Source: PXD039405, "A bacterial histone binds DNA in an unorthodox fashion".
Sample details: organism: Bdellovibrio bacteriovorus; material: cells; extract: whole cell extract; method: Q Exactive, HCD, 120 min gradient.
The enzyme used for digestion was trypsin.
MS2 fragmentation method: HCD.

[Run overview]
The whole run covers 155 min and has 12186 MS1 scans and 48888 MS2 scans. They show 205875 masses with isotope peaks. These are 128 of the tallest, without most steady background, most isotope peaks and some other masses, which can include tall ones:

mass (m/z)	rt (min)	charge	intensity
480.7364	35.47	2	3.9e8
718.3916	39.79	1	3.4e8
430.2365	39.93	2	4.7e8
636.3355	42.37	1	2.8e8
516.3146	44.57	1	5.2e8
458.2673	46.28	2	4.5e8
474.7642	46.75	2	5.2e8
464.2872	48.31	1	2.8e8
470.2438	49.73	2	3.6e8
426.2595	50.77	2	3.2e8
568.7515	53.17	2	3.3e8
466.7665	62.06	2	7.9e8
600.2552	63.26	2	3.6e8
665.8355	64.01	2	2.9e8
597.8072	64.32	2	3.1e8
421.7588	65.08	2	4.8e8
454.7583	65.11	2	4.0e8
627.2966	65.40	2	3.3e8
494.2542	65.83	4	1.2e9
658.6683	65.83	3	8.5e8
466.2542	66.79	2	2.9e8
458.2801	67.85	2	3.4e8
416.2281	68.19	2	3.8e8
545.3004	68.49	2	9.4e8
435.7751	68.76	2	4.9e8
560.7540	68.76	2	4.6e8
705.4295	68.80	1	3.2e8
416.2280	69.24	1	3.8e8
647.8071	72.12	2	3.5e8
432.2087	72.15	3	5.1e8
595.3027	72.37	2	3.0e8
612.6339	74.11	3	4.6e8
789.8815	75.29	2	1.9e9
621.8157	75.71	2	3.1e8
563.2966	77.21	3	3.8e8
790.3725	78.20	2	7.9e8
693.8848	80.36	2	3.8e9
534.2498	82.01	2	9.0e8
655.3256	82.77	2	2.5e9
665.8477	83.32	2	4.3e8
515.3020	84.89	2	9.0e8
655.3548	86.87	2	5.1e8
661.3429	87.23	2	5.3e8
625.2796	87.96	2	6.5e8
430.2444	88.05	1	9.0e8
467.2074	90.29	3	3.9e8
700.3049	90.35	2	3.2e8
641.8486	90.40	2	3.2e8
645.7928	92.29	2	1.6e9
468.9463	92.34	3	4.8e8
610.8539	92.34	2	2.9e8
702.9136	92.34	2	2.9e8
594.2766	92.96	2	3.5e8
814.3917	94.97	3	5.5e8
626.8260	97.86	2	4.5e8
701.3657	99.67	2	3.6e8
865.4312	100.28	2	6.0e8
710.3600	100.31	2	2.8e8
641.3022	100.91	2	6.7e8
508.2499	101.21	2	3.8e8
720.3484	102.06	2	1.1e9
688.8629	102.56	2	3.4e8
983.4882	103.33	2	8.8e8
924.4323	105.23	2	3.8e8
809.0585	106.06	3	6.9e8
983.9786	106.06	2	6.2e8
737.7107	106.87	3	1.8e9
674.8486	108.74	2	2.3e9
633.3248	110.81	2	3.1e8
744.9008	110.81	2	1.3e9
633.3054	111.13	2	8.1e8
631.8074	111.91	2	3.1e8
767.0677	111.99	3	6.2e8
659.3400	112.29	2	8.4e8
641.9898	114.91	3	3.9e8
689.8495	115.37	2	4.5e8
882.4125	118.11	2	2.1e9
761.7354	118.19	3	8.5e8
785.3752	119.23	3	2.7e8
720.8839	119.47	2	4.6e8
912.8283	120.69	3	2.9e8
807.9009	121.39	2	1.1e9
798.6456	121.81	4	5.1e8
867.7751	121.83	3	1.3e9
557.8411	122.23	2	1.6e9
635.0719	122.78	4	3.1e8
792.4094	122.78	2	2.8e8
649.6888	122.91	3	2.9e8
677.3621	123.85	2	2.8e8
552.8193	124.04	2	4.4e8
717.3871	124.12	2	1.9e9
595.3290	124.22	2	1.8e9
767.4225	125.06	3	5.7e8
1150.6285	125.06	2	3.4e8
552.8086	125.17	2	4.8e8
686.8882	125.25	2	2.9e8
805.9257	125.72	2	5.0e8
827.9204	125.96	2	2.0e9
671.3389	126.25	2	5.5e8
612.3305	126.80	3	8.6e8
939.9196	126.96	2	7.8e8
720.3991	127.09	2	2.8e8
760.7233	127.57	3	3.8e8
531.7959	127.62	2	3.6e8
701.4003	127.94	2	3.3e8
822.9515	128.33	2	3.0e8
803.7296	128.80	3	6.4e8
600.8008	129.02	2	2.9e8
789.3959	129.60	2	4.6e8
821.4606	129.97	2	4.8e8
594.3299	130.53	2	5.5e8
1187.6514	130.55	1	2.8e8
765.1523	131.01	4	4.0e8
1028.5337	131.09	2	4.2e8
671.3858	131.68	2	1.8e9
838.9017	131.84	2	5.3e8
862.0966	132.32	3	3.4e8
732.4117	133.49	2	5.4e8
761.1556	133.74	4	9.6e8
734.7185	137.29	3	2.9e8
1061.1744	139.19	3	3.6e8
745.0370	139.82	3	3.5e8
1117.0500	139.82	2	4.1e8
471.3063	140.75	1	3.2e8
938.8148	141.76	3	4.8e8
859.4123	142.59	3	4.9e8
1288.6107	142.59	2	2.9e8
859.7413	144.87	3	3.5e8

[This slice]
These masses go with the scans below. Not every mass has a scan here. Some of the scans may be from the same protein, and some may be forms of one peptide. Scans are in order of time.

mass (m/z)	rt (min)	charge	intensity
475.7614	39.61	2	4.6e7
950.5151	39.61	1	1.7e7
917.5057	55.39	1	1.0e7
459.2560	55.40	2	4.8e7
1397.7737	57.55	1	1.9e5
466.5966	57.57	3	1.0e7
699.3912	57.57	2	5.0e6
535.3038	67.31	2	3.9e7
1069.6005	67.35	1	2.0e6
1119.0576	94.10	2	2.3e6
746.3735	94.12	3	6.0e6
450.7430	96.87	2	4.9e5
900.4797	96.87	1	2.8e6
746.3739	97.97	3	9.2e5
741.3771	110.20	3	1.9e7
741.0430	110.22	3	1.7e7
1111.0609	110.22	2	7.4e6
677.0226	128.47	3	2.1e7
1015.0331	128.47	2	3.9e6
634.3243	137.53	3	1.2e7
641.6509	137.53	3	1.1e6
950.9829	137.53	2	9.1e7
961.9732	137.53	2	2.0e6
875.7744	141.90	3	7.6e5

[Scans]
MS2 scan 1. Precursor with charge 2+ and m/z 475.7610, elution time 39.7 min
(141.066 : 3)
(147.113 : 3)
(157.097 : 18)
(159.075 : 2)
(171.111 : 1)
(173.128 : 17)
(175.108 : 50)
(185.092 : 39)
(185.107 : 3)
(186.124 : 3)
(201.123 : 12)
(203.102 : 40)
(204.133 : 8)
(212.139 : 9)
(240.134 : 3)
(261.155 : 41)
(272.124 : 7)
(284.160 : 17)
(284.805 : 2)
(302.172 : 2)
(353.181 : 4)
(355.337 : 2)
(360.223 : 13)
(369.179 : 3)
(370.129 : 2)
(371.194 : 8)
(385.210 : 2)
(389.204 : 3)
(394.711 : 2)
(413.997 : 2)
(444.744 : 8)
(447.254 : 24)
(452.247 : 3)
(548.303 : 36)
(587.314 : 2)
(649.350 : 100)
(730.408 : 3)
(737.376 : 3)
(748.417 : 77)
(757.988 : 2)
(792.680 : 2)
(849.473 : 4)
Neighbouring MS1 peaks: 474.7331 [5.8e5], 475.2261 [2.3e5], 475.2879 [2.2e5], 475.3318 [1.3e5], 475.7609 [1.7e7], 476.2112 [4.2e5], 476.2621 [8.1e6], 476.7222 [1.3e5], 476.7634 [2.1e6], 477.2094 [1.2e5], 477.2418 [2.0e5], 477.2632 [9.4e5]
Possible peptides: {"TTVTTSVGGK": "99%"}
What each peak is: 147.113 = y(1), 157.097 = internal-VG, 173.128 = internal-TV-CO, 175.108 = a(2), 185.092 = b(2)-H2O, 186.124 = y(2)-H2O, 201.123 = internal-TV, 203.102 = b(2), 204.133 = y(2), 261.155 = y(3), 284.160 = b(3)-H2O, 302.172 = b(3), 360.223 = y(4), 385.210 = b(4)-H2O, 389.204 = internal-VTTS, 447.254 = y(5), 548.303 = y(6), 649.350 = y(7), 730.408 = y(8)-H2O, 748.417 = y(8), 849.473 = y(9)

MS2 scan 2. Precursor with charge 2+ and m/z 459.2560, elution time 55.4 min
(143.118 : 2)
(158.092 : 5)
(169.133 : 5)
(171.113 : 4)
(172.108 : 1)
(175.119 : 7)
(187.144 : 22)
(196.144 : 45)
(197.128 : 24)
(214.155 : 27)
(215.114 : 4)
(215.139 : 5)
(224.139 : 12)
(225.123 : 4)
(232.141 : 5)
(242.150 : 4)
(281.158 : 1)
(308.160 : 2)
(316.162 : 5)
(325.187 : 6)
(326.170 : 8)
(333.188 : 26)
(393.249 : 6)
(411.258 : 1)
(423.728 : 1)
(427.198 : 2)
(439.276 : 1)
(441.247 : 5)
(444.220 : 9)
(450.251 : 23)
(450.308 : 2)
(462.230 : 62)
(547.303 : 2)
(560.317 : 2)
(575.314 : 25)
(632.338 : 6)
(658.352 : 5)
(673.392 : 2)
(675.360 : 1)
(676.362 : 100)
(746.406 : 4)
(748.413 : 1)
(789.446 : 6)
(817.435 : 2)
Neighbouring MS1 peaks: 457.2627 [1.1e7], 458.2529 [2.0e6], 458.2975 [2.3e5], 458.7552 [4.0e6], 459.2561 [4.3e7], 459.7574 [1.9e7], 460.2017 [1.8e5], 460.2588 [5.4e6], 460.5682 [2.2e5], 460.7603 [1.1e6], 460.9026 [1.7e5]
Possible peptides: {"QITIETGR": "99%"}
What each peak is: 158.092 = y(1)-NH3, 175.119 = y(1), 187.144 = internal-IT-CO, 197.128 = internal-IT-H2O, 214.155 = a(2), 215.114 = y(2)-NH3, 215.139 = internal-IT, 224.139 = b(2)-H2O, 225.123 = b(2)-NH3, 232.141 = y(2), 242.150 = b(2), 316.162 = y(3)-NH3, 325.187 = b(3)-H2O, 326.170 = b(3)-NH3, 333.188 = y(3), 444.220 = y(4)-H2O, 450.251 = p-H2O++, 462.230 = y(4), 575.314 = y(5), 658.352 = y(6)-H2O, 676.362 = y(6), 789.446 = y(7)

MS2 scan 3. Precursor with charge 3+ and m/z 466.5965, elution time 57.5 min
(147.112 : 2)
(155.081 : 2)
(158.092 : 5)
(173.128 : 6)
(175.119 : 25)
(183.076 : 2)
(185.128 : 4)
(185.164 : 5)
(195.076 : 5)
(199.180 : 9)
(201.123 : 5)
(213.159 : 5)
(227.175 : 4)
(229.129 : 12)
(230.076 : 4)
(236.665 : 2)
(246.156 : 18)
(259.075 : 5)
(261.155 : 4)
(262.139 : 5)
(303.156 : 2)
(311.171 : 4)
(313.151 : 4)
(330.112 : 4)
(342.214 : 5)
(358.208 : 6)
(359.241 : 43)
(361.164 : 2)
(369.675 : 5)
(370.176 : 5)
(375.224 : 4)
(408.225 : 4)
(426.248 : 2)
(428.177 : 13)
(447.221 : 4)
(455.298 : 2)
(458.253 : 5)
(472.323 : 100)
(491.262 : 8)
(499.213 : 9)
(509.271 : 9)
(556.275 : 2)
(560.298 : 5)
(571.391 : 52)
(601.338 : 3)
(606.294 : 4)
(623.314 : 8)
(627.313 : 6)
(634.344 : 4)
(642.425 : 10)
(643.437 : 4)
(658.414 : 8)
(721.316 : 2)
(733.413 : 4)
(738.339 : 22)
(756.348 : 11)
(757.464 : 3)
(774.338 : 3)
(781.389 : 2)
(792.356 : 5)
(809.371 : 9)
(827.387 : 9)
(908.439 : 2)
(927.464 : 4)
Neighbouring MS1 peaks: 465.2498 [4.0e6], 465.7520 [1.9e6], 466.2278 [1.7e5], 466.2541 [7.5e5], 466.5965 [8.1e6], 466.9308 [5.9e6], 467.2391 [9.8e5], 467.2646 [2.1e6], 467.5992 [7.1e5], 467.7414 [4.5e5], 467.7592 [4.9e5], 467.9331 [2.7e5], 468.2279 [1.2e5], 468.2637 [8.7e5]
Possible peptides: {"EAKPTNDAVLIAR": "99%"}
What each peak is: 158.092 = y(1)-NH3, 175.119 = y(1), 183.076 = b(2)-H2O, 185.128 = internal-IA, 185.164 = internal-VL-CO, 199.180 = internal-LI-CO, 213.159 = internal-VL, 227.175 = internal-LI, 229.129 = y(2)-NH3, 230.076 = internal-ND, 236.665 = y(4)++, 246.156 = y(2), 311.171 = b(3)-H2O, 313.151 = internal-PTN, 342.214 = y(3)-NH3, 359.241 = y(3), 369.675 = b(7)-H2O++, 408.225 = b(4)-H2O, 428.177 = internal-PTND, 455.298 = y(4)-NH3, 472.323 = y(4), 499.213 = internal-PTNDA, 509.271 = b(5)-H2O, 571.391 = y(5), 623.314 = b(6)-H2O, 642.425 = y(6), 738.339 = b(7)-H2O, 756.348 = b(7), 809.371 = b(8)-H2O, 827.387 = b(8), 908.439 = b(9)-H2O

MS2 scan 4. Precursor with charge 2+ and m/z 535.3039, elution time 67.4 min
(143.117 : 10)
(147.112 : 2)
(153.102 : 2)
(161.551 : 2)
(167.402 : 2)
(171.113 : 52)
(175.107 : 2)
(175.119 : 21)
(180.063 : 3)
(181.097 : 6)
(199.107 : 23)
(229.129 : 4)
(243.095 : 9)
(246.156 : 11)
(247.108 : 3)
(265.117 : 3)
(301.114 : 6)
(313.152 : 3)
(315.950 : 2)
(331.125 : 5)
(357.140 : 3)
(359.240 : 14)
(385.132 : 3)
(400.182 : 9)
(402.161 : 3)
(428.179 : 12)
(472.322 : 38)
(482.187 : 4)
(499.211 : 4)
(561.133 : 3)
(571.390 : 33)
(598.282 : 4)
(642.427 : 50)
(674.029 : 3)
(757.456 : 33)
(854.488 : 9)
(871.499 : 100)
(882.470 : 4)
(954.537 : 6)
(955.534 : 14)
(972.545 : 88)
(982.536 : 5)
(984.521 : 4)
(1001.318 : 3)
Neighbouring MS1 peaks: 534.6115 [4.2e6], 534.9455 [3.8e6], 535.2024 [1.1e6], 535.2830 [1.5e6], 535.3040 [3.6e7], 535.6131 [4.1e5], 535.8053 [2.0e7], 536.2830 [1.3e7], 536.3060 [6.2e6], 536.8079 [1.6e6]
Against scan 3, the neutral mass is about 328.17 Da lighter. Recurring here: scan 3's y(1), y(2), y(3), y(4), y(5) and y(6). Shifted by that mass: scan 3's b(7) to 428.179 (b(4) here), b(8) to 499.211 (b(5) here).
Possible peptides: {"PTNDAVLIAR": "99%"}
What each peak is: 171.113 = a(2), 175.119 = y(1), 181.097 = b(2)-H2O, 199.107 = b(2), 229.129 = y(2)-NH3, 246.156 = y(2), 301.114 = internal-NDA, 313.152 = b(3), 331.125 = internal-TND, 359.240 = y(3), 400.182 = a(4), 402.161 = internal-TNDA, 428.179 = b(4), 472.322 = y(4), 482.187 = b(5)-NH3, 499.211 = b(5), 571.390 = y(5), 598.282 = b(6), 642.427 = y(6), 757.456 = y(7), 871.499 = y(8), 954.537 = y(9)-H2O, 972.545 = y(9)

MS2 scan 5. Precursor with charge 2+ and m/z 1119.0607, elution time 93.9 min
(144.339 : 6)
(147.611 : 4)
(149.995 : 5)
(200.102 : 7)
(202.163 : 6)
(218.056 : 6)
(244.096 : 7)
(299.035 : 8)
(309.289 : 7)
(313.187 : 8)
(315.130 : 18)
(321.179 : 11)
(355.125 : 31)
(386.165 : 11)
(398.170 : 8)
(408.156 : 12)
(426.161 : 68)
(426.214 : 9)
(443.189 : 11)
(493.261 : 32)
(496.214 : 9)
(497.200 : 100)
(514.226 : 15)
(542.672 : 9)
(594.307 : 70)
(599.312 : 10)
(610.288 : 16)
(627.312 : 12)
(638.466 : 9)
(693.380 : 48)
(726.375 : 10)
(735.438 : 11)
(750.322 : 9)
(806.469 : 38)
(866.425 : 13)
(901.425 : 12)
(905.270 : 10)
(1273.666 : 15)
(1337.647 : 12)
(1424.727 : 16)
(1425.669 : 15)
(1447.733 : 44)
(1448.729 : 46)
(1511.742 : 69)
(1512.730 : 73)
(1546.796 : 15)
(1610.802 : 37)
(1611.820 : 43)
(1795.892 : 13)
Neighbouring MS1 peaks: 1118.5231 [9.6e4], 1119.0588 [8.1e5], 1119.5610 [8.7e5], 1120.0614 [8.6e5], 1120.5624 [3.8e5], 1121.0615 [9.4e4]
Possible peptides: {"QADGAALVSSGNNM(ox)VLVTATSSK": "99%"}
What each peak is: 200.102 = b(2), 313.187 = internal-GAAL, 315.130 = b(3), 321.179 = y(3), 355.125 = b(4)-NH3, 426.161 = b(5)-NH3, 443.189 = b(5), 493.261 = y(5), 496.214 = b(6)-H2O, 497.200 = b(6)-NH3, 514.226 = b(6), 594.307 = y(6), 599.312 = a(7), 610.288 = b(7)-NH3, 627.312 = b(7), 693.380 = y(7), 726.375 = b(8), 806.469 = y(8), 1337.647 = y(13), 1424.727 = y(14), 1447.733 = y(15)-CH4SO, 1448.729 = y(15)-CH4SO isotope, 1511.742 = y(15), 1610.802 = y(16)

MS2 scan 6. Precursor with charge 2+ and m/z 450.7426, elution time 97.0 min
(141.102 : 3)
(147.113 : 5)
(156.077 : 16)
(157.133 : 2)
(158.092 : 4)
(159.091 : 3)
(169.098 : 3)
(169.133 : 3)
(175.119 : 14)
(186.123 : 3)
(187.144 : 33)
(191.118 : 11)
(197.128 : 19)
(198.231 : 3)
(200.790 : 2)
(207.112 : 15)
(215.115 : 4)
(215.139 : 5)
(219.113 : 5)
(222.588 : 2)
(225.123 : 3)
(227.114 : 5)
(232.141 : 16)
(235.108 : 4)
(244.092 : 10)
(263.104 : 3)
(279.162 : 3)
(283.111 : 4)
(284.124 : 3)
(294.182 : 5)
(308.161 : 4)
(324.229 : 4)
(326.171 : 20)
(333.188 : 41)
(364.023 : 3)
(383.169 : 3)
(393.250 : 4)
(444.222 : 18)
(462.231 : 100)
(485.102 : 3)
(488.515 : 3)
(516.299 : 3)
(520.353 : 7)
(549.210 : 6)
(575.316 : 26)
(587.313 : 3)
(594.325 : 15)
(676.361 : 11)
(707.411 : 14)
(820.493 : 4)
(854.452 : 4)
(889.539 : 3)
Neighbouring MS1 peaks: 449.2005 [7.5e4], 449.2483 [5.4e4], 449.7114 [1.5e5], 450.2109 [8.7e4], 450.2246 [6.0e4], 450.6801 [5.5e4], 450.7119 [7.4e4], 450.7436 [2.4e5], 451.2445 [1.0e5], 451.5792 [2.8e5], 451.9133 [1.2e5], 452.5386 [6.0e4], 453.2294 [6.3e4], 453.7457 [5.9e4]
Compared with scan 2, the neutral mass is about 17.03 Da lighter. The peaks in common include scan 2's y(1), y(2), y(3), y(4), y(5) and y(6). Moved by the same mass: scan 2's b(2) to 225.123.
Possible peptides: {"(pyro)-QITIETGR": "99%"}
What each peak is: 158.092 = y(1)-NH3, 175.119 = y(1), 187.144 = internal-IT-CO, 197.128 = a(2), 207.112 = b(2)-H2O, 215.115 = y(2)-NH3, 215.139 = internal-IT, 225.123 = b(2), 232.141 = y(2), 308.161 = b(3)-H2O, 326.171 = b(3), 333.188 = y(3), 444.222 = y(4)-H2O, 462.231 = y(4), 575.316 = y(5), 676.361 = y(6)

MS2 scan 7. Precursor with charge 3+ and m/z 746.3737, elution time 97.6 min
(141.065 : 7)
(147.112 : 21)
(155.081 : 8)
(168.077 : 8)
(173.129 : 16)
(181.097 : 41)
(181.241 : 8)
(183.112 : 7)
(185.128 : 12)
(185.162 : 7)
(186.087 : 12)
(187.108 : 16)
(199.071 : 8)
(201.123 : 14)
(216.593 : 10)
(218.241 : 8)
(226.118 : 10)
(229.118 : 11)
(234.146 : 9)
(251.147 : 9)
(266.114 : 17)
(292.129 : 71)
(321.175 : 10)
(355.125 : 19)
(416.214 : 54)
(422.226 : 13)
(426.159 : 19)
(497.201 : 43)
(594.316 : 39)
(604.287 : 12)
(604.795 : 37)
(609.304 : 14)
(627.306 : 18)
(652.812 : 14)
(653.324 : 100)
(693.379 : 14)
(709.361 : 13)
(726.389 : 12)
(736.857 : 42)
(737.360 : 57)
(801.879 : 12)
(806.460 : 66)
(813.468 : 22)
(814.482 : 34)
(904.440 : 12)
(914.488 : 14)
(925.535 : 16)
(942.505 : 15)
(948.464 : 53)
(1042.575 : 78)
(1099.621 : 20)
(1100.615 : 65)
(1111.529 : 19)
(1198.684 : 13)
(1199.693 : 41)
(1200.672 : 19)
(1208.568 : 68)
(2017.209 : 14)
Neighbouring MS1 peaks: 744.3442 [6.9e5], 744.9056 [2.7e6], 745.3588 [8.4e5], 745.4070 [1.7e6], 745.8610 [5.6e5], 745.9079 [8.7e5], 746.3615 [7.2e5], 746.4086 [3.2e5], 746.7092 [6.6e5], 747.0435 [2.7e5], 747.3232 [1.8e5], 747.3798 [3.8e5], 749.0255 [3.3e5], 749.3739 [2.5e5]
Same neutral mass as scan 5, at another charge, but 4 min later. The peaks in common include scan 5's b(7), b(8), y(3), y(6), y(7) and y(8).
Possible peptides: {"QADGAALVSSGNNM(ox)VLVTATSSK": "90%"}
What each peak is: 147.112 = y(1), 234.146 = y(2), 321.175 = y(3), 355.125 = b(4)-NH3, 422.226 = y(4), 426.159 = b(5)-NH3, 497.201 = b(6)-NH3, 594.316 = y(6), 609.304 = b(7)-H2O, 627.306 = b(7), 693.379 = y(7), 709.361 = b(8)-NH3, 726.389 = b(8), 806.460 = y(8)

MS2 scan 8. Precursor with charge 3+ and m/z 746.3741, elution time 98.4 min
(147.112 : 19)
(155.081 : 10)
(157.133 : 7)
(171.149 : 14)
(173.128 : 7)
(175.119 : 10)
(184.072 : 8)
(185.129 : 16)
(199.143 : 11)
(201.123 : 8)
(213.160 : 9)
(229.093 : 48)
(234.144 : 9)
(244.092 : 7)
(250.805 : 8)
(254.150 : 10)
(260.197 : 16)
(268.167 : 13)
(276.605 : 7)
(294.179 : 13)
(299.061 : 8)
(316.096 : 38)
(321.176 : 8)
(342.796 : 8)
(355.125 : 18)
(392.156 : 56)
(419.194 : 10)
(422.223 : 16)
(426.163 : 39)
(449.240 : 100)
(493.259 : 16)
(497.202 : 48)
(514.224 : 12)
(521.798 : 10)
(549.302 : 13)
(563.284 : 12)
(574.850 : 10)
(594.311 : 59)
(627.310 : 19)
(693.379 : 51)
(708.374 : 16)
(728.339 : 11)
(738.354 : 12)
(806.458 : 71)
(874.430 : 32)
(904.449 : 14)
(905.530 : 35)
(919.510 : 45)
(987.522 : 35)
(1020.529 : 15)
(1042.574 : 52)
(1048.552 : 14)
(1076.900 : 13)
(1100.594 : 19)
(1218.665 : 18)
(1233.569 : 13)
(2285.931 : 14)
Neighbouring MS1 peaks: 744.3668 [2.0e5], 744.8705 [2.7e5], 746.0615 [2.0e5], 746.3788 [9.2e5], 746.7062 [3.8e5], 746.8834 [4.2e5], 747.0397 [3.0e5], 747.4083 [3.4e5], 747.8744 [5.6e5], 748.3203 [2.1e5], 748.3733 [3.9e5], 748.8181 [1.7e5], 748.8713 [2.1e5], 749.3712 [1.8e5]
Same precursor as scan 7. Recurring here: that scan's b(7), y(1), y(2), y(3), y(4), y(6), y(7) and y(8).
Possible peptides: {"QADGAALVSSGNNM(ox)VLVTATSSK": "99%"}
What each peak is: 147.112 = y(1), 234.144 = y(2), 244.092 = internal-ADG, 321.176 = y(3), 355.125 = b(4)-NH3, 422.223 = y(4), 426.163 = b(5)-NH3, 493.259 = y(5), 497.202 = b(6)-NH3, 514.224 = b(6), 594.311 = y(6), 627.310 = b(7), 693.379 = y(7), 708.374 = b(8)-H2O, 806.458 = y(8), 905.530 = y(9)

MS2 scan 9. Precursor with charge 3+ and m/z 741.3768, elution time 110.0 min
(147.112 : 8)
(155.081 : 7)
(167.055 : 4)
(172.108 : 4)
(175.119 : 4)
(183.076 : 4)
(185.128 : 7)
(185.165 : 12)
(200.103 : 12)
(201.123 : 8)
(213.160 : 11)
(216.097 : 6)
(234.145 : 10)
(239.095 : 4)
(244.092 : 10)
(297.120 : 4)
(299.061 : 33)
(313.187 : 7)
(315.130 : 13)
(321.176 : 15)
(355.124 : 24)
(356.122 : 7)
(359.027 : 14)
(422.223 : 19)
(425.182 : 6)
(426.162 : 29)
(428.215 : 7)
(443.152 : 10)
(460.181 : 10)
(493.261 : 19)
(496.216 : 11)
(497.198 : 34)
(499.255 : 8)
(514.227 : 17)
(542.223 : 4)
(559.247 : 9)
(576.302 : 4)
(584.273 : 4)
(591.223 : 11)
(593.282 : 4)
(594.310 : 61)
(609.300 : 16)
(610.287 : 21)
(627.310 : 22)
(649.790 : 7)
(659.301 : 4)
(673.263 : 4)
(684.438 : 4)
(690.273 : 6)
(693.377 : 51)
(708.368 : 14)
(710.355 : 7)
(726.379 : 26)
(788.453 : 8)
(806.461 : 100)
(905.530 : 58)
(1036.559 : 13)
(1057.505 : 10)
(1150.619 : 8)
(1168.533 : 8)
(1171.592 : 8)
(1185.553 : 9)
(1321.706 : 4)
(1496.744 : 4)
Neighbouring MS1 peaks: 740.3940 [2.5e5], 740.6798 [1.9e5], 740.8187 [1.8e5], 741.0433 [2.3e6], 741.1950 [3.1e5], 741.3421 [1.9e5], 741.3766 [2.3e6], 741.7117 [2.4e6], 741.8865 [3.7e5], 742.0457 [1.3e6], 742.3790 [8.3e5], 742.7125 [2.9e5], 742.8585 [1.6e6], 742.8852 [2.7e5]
Possible peptides: {"QADGAALVSSGNNMVLVTATSSK at M+1": "99%"}
What each peak is: 147.112 = y(1), 172.108 = a(2), 183.076 = b(2)-NH3, 185.128 = internal-AL, 185.165 = internal-LV-CO, 200.103 = b(2), 201.123 = internal-VT, 213.160 = internal-LV, 234.145 = y(2), 244.092 = internal-ADG, 297.120 = b(3)-H2O, 313.187 = internal-GAAL, 315.130 = b(3), 321.176 = y(3), 355.124 = b(4)-NH3, 422.223 = y(4), 425.182 = b(5)-H2O, 426.162 = b(5)-NH3, 493.261 = y(5), 496.216 = b(6)-H2O, 497.198 = b(6)-NH3, 514.227 = b(6), 576.302 = y(6)-H2O, 594.310 = y(6), 609.300 = b(7)-H2O, 610.287 = b(7)-NH3, 627.310 = b(7), 693.377 = y(7), 708.368 = b(8)-H2O, 726.379 = b(8), 788.453 = y(8)-H2O, 806.461 = y(8), 905.530 = y(9), 1150.619 = y(11), 1168.533 = b(13)-NH3, 1185.553 = b(13)

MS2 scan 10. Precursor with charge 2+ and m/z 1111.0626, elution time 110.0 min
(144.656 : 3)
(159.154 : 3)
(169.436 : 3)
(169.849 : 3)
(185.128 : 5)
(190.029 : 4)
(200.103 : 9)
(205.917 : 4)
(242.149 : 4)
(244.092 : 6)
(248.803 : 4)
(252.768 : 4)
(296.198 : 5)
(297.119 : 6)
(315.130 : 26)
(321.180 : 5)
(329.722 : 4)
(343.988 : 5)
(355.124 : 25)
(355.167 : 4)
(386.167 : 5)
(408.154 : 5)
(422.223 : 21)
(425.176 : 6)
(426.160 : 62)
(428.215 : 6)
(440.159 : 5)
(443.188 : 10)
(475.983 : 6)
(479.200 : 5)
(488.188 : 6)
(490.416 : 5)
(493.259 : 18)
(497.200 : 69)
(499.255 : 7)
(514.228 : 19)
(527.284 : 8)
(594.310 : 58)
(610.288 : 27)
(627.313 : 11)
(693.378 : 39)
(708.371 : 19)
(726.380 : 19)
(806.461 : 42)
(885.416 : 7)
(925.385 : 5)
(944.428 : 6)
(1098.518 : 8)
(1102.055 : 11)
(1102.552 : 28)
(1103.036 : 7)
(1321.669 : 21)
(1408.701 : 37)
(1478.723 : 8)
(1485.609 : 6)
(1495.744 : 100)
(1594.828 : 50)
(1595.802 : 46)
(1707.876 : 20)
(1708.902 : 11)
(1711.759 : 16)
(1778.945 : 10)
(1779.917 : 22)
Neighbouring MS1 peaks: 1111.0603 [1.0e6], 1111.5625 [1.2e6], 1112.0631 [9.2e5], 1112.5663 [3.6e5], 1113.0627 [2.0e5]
Compared with scan 7, this peptide measures about 15.99 Da lighter. Shared peaks include scan 7's b(7), b(8), y(3), y(4), y(6), y(7) and y(8).
Possible peptides: {"QADGAALVSSGNNMVLVTATSSK": "99%"}
What each peak is: 185.128 = internal-AL, 200.103 = b(2), 244.092 = internal-ADG, 297.119 = b(3)-H2O, 315.130 = b(3), 321.180 = y(3), 355.124 = b(4)-NH3, 422.223 = y(4), 425.176 = b(5)-H2O, 426.160 = b(5)-NH3, 443.188 = b(5), 493.259 = y(5), 497.200 = b(6)-NH3, 514.228 = b(6), 594.310 = y(6), 610.288 = b(7)-NH3, 627.313 = b(7), 693.378 = y(7), 708.371 = b(8)-H2O, 726.380 = b(8), 806.461 = y(8), 1102.055 = p-H2O++, 1102.552 = p-NH3++, 1321.669 = y(13), 1408.701 = y(14), 1478.723 = y(15)-NH3, 1495.744 = y(15), 1594.828 = y(16), 1707.876 = y(17), 1778.945 = y(18)

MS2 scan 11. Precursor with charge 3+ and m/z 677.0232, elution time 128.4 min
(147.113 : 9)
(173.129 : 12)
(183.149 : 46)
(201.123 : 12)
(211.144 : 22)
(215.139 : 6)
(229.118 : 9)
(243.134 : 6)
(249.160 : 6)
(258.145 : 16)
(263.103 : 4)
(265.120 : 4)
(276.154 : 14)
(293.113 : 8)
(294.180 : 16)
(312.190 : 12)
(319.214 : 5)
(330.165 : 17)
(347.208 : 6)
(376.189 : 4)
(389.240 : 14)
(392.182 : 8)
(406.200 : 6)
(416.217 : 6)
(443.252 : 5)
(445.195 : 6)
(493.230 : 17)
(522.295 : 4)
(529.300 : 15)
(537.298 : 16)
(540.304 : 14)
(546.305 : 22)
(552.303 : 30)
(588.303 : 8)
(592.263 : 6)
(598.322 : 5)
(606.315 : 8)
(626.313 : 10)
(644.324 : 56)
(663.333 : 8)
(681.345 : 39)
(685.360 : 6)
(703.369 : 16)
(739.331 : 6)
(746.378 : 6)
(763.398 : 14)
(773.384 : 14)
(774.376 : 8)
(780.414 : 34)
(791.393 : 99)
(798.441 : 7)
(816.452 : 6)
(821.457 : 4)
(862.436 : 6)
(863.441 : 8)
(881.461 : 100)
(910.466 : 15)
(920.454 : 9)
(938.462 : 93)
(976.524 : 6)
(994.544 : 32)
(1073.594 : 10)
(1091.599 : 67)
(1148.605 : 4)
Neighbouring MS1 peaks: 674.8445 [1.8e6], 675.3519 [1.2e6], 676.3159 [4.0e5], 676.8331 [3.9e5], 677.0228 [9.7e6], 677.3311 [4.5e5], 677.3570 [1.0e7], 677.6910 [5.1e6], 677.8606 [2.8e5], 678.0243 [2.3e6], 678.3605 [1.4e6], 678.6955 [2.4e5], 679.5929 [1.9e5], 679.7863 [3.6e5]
Possible peptides: {"KASELDFFPLTVEYIEK": "99%"}
What each peak is: 147.113 = y(1), 173.129 = internal-TV-CO, 183.149 = internal-PL-CO, 201.123 = internal-TV, 211.144 = internal-PL, 215.139 = internal-LT, 229.118 = internal-LD, 243.134 = internal-EL, 258.145 = y(2)-H2O, 263.103 = internal-DF, 265.120 = internal-EY-CO, 276.154 = y(2), 293.113 = internal-EY, 294.180 = internal-PLT-H2O, 312.190 = internal-PLT, 330.165 = internal-SEL, 376.189 = internal-LDF, 389.240 = y(3), 392.182 = internal-VEY, 406.200 = internal-EYI, 416.217 = b(4), 443.252 = internal-LTVE, 445.195 = internal-SELD, 493.230 = internal-TVEY, 529.300 = b(5), 537.298 = y(9)-H2O++, 540.304 = internal-PLTVE, 546.305 = y(9)++, 552.303 = y(4), 626.313 = b(6)-H2O, 644.324 = b(6), 663.333 = y(5)-H2O, 681.345 = y(5), 703.369 = internal-PLTVEY, 763.398 = a(7), 773.384 = b(7)-H2O, 780.414 = y(6), 791.393 = b(7), 881.461 = y(7), 910.466 = a(8), 920.454 = b(8)-H2O, 938.462 = b(8), 994.544 = y(8), 1073.594 = y(9)-H2O, 1091.599 = y(9), 1148.605 = b(10)

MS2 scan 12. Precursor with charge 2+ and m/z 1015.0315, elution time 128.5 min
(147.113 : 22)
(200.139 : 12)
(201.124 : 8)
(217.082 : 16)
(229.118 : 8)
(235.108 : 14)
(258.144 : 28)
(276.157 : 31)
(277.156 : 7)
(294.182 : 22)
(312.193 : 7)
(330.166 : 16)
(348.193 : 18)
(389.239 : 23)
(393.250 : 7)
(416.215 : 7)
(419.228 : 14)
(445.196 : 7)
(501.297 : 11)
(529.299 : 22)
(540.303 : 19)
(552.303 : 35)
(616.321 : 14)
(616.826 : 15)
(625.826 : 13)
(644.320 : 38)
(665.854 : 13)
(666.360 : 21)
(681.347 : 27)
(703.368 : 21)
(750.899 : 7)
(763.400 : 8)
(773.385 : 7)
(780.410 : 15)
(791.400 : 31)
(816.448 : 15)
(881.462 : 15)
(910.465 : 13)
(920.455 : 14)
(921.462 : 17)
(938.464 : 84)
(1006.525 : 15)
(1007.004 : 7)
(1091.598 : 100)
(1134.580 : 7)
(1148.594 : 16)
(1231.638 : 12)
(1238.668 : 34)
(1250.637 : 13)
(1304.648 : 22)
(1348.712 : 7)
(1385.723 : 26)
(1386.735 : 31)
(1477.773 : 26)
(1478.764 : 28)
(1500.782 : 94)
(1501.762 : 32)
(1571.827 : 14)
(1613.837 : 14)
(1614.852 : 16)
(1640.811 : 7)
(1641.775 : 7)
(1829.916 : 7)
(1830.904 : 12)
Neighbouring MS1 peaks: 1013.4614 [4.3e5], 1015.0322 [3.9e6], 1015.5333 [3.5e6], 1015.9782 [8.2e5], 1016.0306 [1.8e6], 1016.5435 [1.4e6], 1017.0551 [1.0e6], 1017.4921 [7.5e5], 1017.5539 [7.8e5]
The same neutral mass as scan 11, at another charge and at about the same time. Shared peaks include scan 11's y(1), y(2), y(3), y(4), y(5), y(6), y(7) and y(9).
Possible peptides: {"KASELDFFPLTVEYIEK": "99%"}
What each peak is: 147.113 = y(1), 200.139 = b(2), 201.124 = internal-TV, 217.082 = internal-SE, 229.118 = internal-LD, 258.144 = y(2)-H2O, 276.157 = y(2), 277.156 = internal-YI, 294.182 = internal-PLT-H2O, 312.193 = internal-PLT, 330.166 = internal-SEL, 389.239 = y(3), 416.215 = b(4), 445.196 = internal-SELD, 529.299 = b(5), 540.303 = internal-PLTVE, 552.303 = y(4), 616.321 = b(11)-H2O++, 616.826 = b(11)-H2O++ isotope, 644.320 = b(6), 665.854 = b(12)-H2O++, 666.360 = b(12)-NH3++, 681.347 = y(5), 703.368 = internal-PLTVEY, 750.899 = y(12)++, 763.400 = y(6)-NH3, 773.385 = b(7)-H2O, 780.410 = y(6), 791.400 = b(7), 881.462 = y(7), 910.465 = a(8), 920.455 = b(8)-H2O, 938.464 = b(8), 1006.525 = p-NH3++, 1091.598 = y(9), 1148.594 = b(10), 1231.638 = b(11)-H2O, 1238.668 = y(10), 1348.712 = b(12), 1385.723 = y(11), 1386.735 = y(11) isotope, 1477.773 = b(13), 1478.764 = b(13) isotope, 1500.782 = y(12), 1613.837 = y(13), 1614.852 = y(13) isotope, 1640.811 = b(14), 1829.916 = y(15), 1830.904 = y(15) isotope

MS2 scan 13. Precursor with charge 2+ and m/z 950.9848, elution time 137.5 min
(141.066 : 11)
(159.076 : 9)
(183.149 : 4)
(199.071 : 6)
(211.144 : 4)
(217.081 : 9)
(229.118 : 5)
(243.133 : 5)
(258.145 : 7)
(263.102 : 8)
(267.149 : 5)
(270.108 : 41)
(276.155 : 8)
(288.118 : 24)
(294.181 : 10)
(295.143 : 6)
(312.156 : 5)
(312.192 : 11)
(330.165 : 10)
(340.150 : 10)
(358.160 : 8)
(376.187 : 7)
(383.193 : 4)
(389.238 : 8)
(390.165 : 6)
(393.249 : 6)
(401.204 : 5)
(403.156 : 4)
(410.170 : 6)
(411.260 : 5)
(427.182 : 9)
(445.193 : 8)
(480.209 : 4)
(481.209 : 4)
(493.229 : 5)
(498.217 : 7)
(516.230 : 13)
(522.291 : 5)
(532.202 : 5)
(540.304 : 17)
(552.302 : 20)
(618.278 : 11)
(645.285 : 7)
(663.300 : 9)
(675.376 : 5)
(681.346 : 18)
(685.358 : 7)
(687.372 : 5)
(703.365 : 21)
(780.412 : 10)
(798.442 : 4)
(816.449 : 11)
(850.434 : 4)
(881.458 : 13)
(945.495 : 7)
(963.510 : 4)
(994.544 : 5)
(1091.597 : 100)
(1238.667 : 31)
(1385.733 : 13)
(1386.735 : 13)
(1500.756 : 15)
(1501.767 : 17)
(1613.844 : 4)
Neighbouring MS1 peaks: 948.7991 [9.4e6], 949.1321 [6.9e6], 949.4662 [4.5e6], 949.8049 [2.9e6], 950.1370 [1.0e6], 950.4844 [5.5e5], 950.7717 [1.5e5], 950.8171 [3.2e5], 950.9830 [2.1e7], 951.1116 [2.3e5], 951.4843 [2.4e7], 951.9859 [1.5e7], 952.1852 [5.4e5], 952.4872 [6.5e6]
Relative to scan 11, the neutral mass is about 128.09 Da lighter. Recurring here: scan 11's y(2), y(3), y(4), y(5), y(6), y(7), y(8) and y(9). Shifted by that mass: scan 11's b(4) to 288.118 (b(3) here), b(5) to 401.204 (b(4) here), b(6) to 516.230 (b(5) here), b(7) to 663.300 (b(6) here).
Possible peptides: {"ASELDFFPLTVEYIEK": "99%"}
What each peak is: 141.066 = b(2)-H2O, 159.076 = b(2), 183.149 = internal-PL-CO, 199.071 = internal-SE-H2O, 211.144 = internal-PL, 217.081 = internal-SE, 229.118 = internal-LD, 243.133 = internal-EL, 258.145 = y(2)-H2O, 263.102 = internal-DF, 267.149 = internal-FF-CO, 270.108 = b(3)-H2O, 276.155 = y(2), 288.118 = b(3), 294.181 = internal-PLT-H2O, 295.143 = internal-FF, 312.156 = internal-SEL-H2O, 312.192 = internal-PLT, 330.165 = internal-SEL, 340.150 = internal-ELD-H2O, 358.160 = internal-ELD, 376.187 = internal-LDF, 383.193 = b(4)-H2O, 389.238 = y(3), 401.204 = b(4), 410.170 = internal-DFF, 411.260 = internal-PLTV, 445.193 = internal-SELD, 493.229 = internal-TVEY, 498.217 = b(5)-H2O, 516.230 = b(5), 540.304 = internal-PLTVE, 552.302 = y(4), 645.285 = b(6)-H2O, 663.300 = b(6), 681.346 = y(5), 703.365 = internal-PLTVEY, 780.412 = y(6), 881.458 = y(7), 994.544 = y(8), 1091.597 = y(9), 1238.667 = y(10), 1385.733 = y(11), 1386.735 = y(11) isotope, 1500.756 = y(12), 1501.767 = y(12) isotope, 1613.844 = y(13)

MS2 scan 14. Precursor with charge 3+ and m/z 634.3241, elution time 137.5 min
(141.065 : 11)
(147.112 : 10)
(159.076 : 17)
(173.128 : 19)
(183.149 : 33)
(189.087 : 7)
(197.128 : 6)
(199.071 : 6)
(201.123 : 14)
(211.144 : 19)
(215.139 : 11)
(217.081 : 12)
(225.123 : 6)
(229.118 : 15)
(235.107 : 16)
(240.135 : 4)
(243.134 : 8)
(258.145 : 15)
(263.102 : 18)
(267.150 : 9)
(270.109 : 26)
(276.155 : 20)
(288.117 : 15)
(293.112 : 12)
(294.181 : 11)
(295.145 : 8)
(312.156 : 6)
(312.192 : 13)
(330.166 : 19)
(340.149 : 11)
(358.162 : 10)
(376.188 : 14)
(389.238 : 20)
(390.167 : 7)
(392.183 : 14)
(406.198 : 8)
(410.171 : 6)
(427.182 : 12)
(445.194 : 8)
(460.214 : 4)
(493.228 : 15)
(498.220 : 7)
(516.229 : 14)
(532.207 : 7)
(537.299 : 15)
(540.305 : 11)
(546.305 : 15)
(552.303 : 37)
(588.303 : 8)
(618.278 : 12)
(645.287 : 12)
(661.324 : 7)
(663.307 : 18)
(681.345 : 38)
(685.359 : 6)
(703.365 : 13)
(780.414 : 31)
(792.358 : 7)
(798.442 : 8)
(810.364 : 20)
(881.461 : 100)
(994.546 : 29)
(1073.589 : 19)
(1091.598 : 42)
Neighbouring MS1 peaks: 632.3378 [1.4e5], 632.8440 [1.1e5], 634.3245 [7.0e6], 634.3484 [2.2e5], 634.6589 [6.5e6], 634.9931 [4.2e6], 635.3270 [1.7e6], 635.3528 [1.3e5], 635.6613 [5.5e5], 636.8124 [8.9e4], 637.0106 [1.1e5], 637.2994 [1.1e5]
The same neutral mass as scan 13, at another charge and at about the same time. Shared peaks include scan 13's y(2), y(3), y(4), y(5), y(6), y(7), y(8) and y(9).
Possible peptides: {"ASELDFFPLTVEYIEK": "99%"}
What each peak is: 141.065 = b(2)-H2O, 147.112 = y(1), 159.076 = b(2), 173.128 = internal-TV-CO, 183.149 = internal-PL-CO, 189.087 = internal-SE-CO, 197.128 = internal-LT-H2O, 199.071 = internal-SE-H2O, 201.123 = internal-TV, 211.144 = internal-PL, 215.139 = internal-LT, 217.081 = internal-SE, 225.123 = internal-EL-H2O, 229.118 = internal-LD, 235.107 = internal-DF-CO, 243.134 = internal-EL, 258.145 = y(2)-H2O, 263.102 = internal-DF, 267.150 = internal-FF-CO, 270.109 = b(3)-H2O, 276.155 = y(2), 288.117 = b(3), 293.112 = internal-EY, 294.181 = internal-PLT-H2O, 295.145 = internal-FF, 312.156 = internal-SEL-H2O, 312.192 = internal-PLT, 330.166 = internal-SEL, 340.149 = internal-ELD-H2O, 358.162 = internal-ELD, 376.188 = internal-LDF, 389.238 = y(3), 392.183 = internal-VEY, 406.198 = internal-EYI, 410.171 = internal-DFF, 445.194 = internal-SELD, 493.228 = internal-TVEY, 498.220 = b(5)-H2O, 516.229 = b(5), 537.299 = y(9)-H2O++, 540.305 = internal-PLTVE, 546.305 = y(9)++, 552.303 = y(4), 645.287 = b(6)-H2O, 681.345 = y(5), 703.365 = internal-PLTVEY, 780.414 = y(6), 792.358 = b(7)-H2O, 810.364 = b(7), 881.461 = y(7), 994.546 = y(8), 1073.589 = y(9)-H2O, 1091.598 = y(9)

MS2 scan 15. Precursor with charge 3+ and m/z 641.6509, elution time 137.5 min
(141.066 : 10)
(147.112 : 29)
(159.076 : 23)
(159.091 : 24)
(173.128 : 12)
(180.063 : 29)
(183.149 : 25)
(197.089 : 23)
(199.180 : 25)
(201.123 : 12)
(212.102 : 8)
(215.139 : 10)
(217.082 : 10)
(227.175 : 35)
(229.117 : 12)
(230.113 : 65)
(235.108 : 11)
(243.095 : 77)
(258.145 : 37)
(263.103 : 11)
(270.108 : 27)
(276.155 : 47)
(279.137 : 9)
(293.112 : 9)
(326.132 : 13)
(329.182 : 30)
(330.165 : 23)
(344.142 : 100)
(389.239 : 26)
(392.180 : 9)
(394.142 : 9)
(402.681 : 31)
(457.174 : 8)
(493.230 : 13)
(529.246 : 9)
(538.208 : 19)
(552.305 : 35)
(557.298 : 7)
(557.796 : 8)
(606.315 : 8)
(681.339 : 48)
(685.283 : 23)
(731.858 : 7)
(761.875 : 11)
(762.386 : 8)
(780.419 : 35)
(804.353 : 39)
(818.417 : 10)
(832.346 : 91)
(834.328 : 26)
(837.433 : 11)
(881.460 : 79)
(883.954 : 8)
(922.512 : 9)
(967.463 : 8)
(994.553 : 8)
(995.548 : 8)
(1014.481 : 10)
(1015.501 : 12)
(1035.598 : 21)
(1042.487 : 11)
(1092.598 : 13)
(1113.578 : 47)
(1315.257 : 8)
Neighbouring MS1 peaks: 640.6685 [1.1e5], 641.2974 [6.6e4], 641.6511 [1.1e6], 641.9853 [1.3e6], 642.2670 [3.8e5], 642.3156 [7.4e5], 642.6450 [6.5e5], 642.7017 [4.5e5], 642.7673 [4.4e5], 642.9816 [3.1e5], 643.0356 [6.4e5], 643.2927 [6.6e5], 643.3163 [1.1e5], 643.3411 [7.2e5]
Relative to scan 13, this peptide measures about 21.98 Da heavier. The peaks in common include that scan's b(2), y(2), y(3), y(4), y(5), y(6), y(7) and y(8). Shifted by that mass: scan 13's b(5) to 538.208, b(6) to 685.283.
Possible peptides: {"ASELDFFPLTVEYIEK and a sodium ion in place of a proton (+21.982 Da), position not fixed by the fragments": "90%"}
What each peak is: 141.066 = b(2)-H2O, 147.112 = y(1), 159.076 = b(2), 258.145 = y(2)-H2O, 270.108 = b(3)-H2O, 276.155 = y(2), 330.165 = internal-SEL, 389.239 = y(3), 392.180 = internal-VEY, 493.230 = internal-TVEY, 538.208 = b(5), 552.305 = y(4), 681.339 = y(5), 685.283 = b(6), 761.875 = y(12)++, 780.419 = y(6), 804.353 = a(7), 818.417 = y(13)++, 832.346 = b(7), 881.460 = y(7), 994.553 = y(8), 995.548 = y(8) isotope, 1042.487 = b(9)

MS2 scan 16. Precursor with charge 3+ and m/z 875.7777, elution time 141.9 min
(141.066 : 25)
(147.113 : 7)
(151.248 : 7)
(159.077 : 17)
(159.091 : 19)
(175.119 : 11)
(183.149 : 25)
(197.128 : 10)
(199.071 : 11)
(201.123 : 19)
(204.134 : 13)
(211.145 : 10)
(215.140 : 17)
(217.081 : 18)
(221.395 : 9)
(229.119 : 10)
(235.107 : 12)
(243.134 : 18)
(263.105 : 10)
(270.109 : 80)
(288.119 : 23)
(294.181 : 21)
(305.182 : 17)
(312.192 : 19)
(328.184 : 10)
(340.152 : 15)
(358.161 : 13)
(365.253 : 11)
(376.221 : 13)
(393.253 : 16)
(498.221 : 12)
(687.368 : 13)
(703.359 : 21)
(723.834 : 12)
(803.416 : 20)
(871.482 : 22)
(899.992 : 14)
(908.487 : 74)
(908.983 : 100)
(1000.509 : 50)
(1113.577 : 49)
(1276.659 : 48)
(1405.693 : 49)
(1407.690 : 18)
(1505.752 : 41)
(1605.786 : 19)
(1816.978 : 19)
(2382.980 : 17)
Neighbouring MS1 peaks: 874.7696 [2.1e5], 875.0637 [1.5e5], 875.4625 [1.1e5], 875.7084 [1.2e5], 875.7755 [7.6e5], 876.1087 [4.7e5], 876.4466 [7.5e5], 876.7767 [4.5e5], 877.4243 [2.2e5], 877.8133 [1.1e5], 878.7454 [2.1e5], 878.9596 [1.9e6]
Relative to scan 13, the neutral mass is about 724.36 Da heavier. Shared peaks include that scan's b(2) and b(3). Moved by the same mass: scan 13's y(2) to 1000.509 (y(8) here), y(3) to 1113.577 (y(9) here), y(4) to 1276.659 (y(10) here), y(5) to 1405.693 (y(11) here), y(7) to 1605.786 (y(13) here).
Possible peptides: {"ASELDFFPLTVEYIEK(cam)FYATGK": "70%"}
What each peak is: 141.066 = b(2)-H2O, 147.113 = y(1), 159.077 = b(2), 183.149 = internal-PL-CO, 197.128 = internal-LT-H2O, 199.071 = internal-SE-H2O, 201.123 = internal-TV, 204.134 = y(2), 211.145 = internal-PL, 215.140 = internal-LT, 217.081 = internal-SE, 229.119 = internal-LD, 235.107 = internal-YA, 243.134 = internal-EL, 263.105 = internal-DF, 270.109 = b(3)-H2O, 288.119 = b(3), 294.181 = internal-PLT-H2O, 305.182 = y(3), 312.192 = internal-PLT, 340.152 = internal-ELD-H2O, 358.161 = internal-ELD, 376.221 = y(4), 498.221 = b(5)-H2O, 703.359 = y(11)++, 803.416 = y(13)++, 871.482 = y(7), 908.487 = y(15)++, 908.983 = y(15)++ isotope, 1000.509 = y(8), 1113.577 = y(9), 1276.659 = y(10), 1405.693 = y(11), 1605.786 = y(13)

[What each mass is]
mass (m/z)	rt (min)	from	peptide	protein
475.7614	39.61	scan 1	TTVTTSVGGK	pnp
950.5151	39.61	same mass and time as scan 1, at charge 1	TTVTTSVGGK	pnp
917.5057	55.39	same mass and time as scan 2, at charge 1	QITIETGR	pnp
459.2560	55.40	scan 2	QITIETGR	pnp
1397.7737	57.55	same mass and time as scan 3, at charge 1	EAKPTNDAVLIAR	pnp
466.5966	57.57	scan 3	EAKPTNDAVLIAR	pnp
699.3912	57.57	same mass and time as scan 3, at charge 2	EAKPTNDAVLIAR	pnp
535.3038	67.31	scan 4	PTNDAVLIAR	pnp
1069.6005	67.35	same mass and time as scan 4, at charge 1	PTNDAVLIAR	pnp
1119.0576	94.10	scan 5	QADGAALVSSGNNM(ox)VLVTATSSK	pnp
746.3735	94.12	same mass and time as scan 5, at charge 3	QADGAALVSSGNNM(ox)VLVTATSSK	pnp
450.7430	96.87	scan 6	(pyro)-QITIETGR	pnp
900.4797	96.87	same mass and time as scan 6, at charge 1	(pyro)-QITIETGR	pnp
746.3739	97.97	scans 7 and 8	QADGAALVSSGNNM(ox)VLVTATSSK	pnp
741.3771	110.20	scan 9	QADGAALVSSGNNMVLVTATSSK at M+1	pnp
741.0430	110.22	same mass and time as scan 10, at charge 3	QADGAALVSSGNNMVLVTATSSK	pnp
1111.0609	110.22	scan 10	QADGAALVSSGNNMVLVTATSSK	pnp
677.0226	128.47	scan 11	KASELDFFPLTVEYIEK	pnp
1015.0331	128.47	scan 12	KASELDFFPLTVEYIEK	pnp
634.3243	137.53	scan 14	ASELDFFPLTVEYIEK	pnp
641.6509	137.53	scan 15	ASELDFFPLTVEYIEK, carrying a sodium ion in place of a proton (+21.982 Da) at an undetermined site	pnp
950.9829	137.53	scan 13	ASELDFFPLTVEYIEK	pnp
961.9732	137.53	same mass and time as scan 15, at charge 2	ASELDFFPLTVEYIEK with a sodium ion in place of a proton (+21.982 Da); the site is not settled	pnp
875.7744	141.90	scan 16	ASELDFFPLTVEYIEK(cam)FYATGK (uncertain)	pnp, if the peptide is right

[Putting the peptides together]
- Scans 1, 2, 3, 4, 5, 6, 7, 8, 9, 10, 11, 12, 13, 14 and 15: 7 peptides of Polyribonucleotide nucleotidyltransferase (pnp, Q6MMS2). These scans cover residues 3-20, 24-63 and 78-90 of its 697 residues. Scan 16 may belong here too.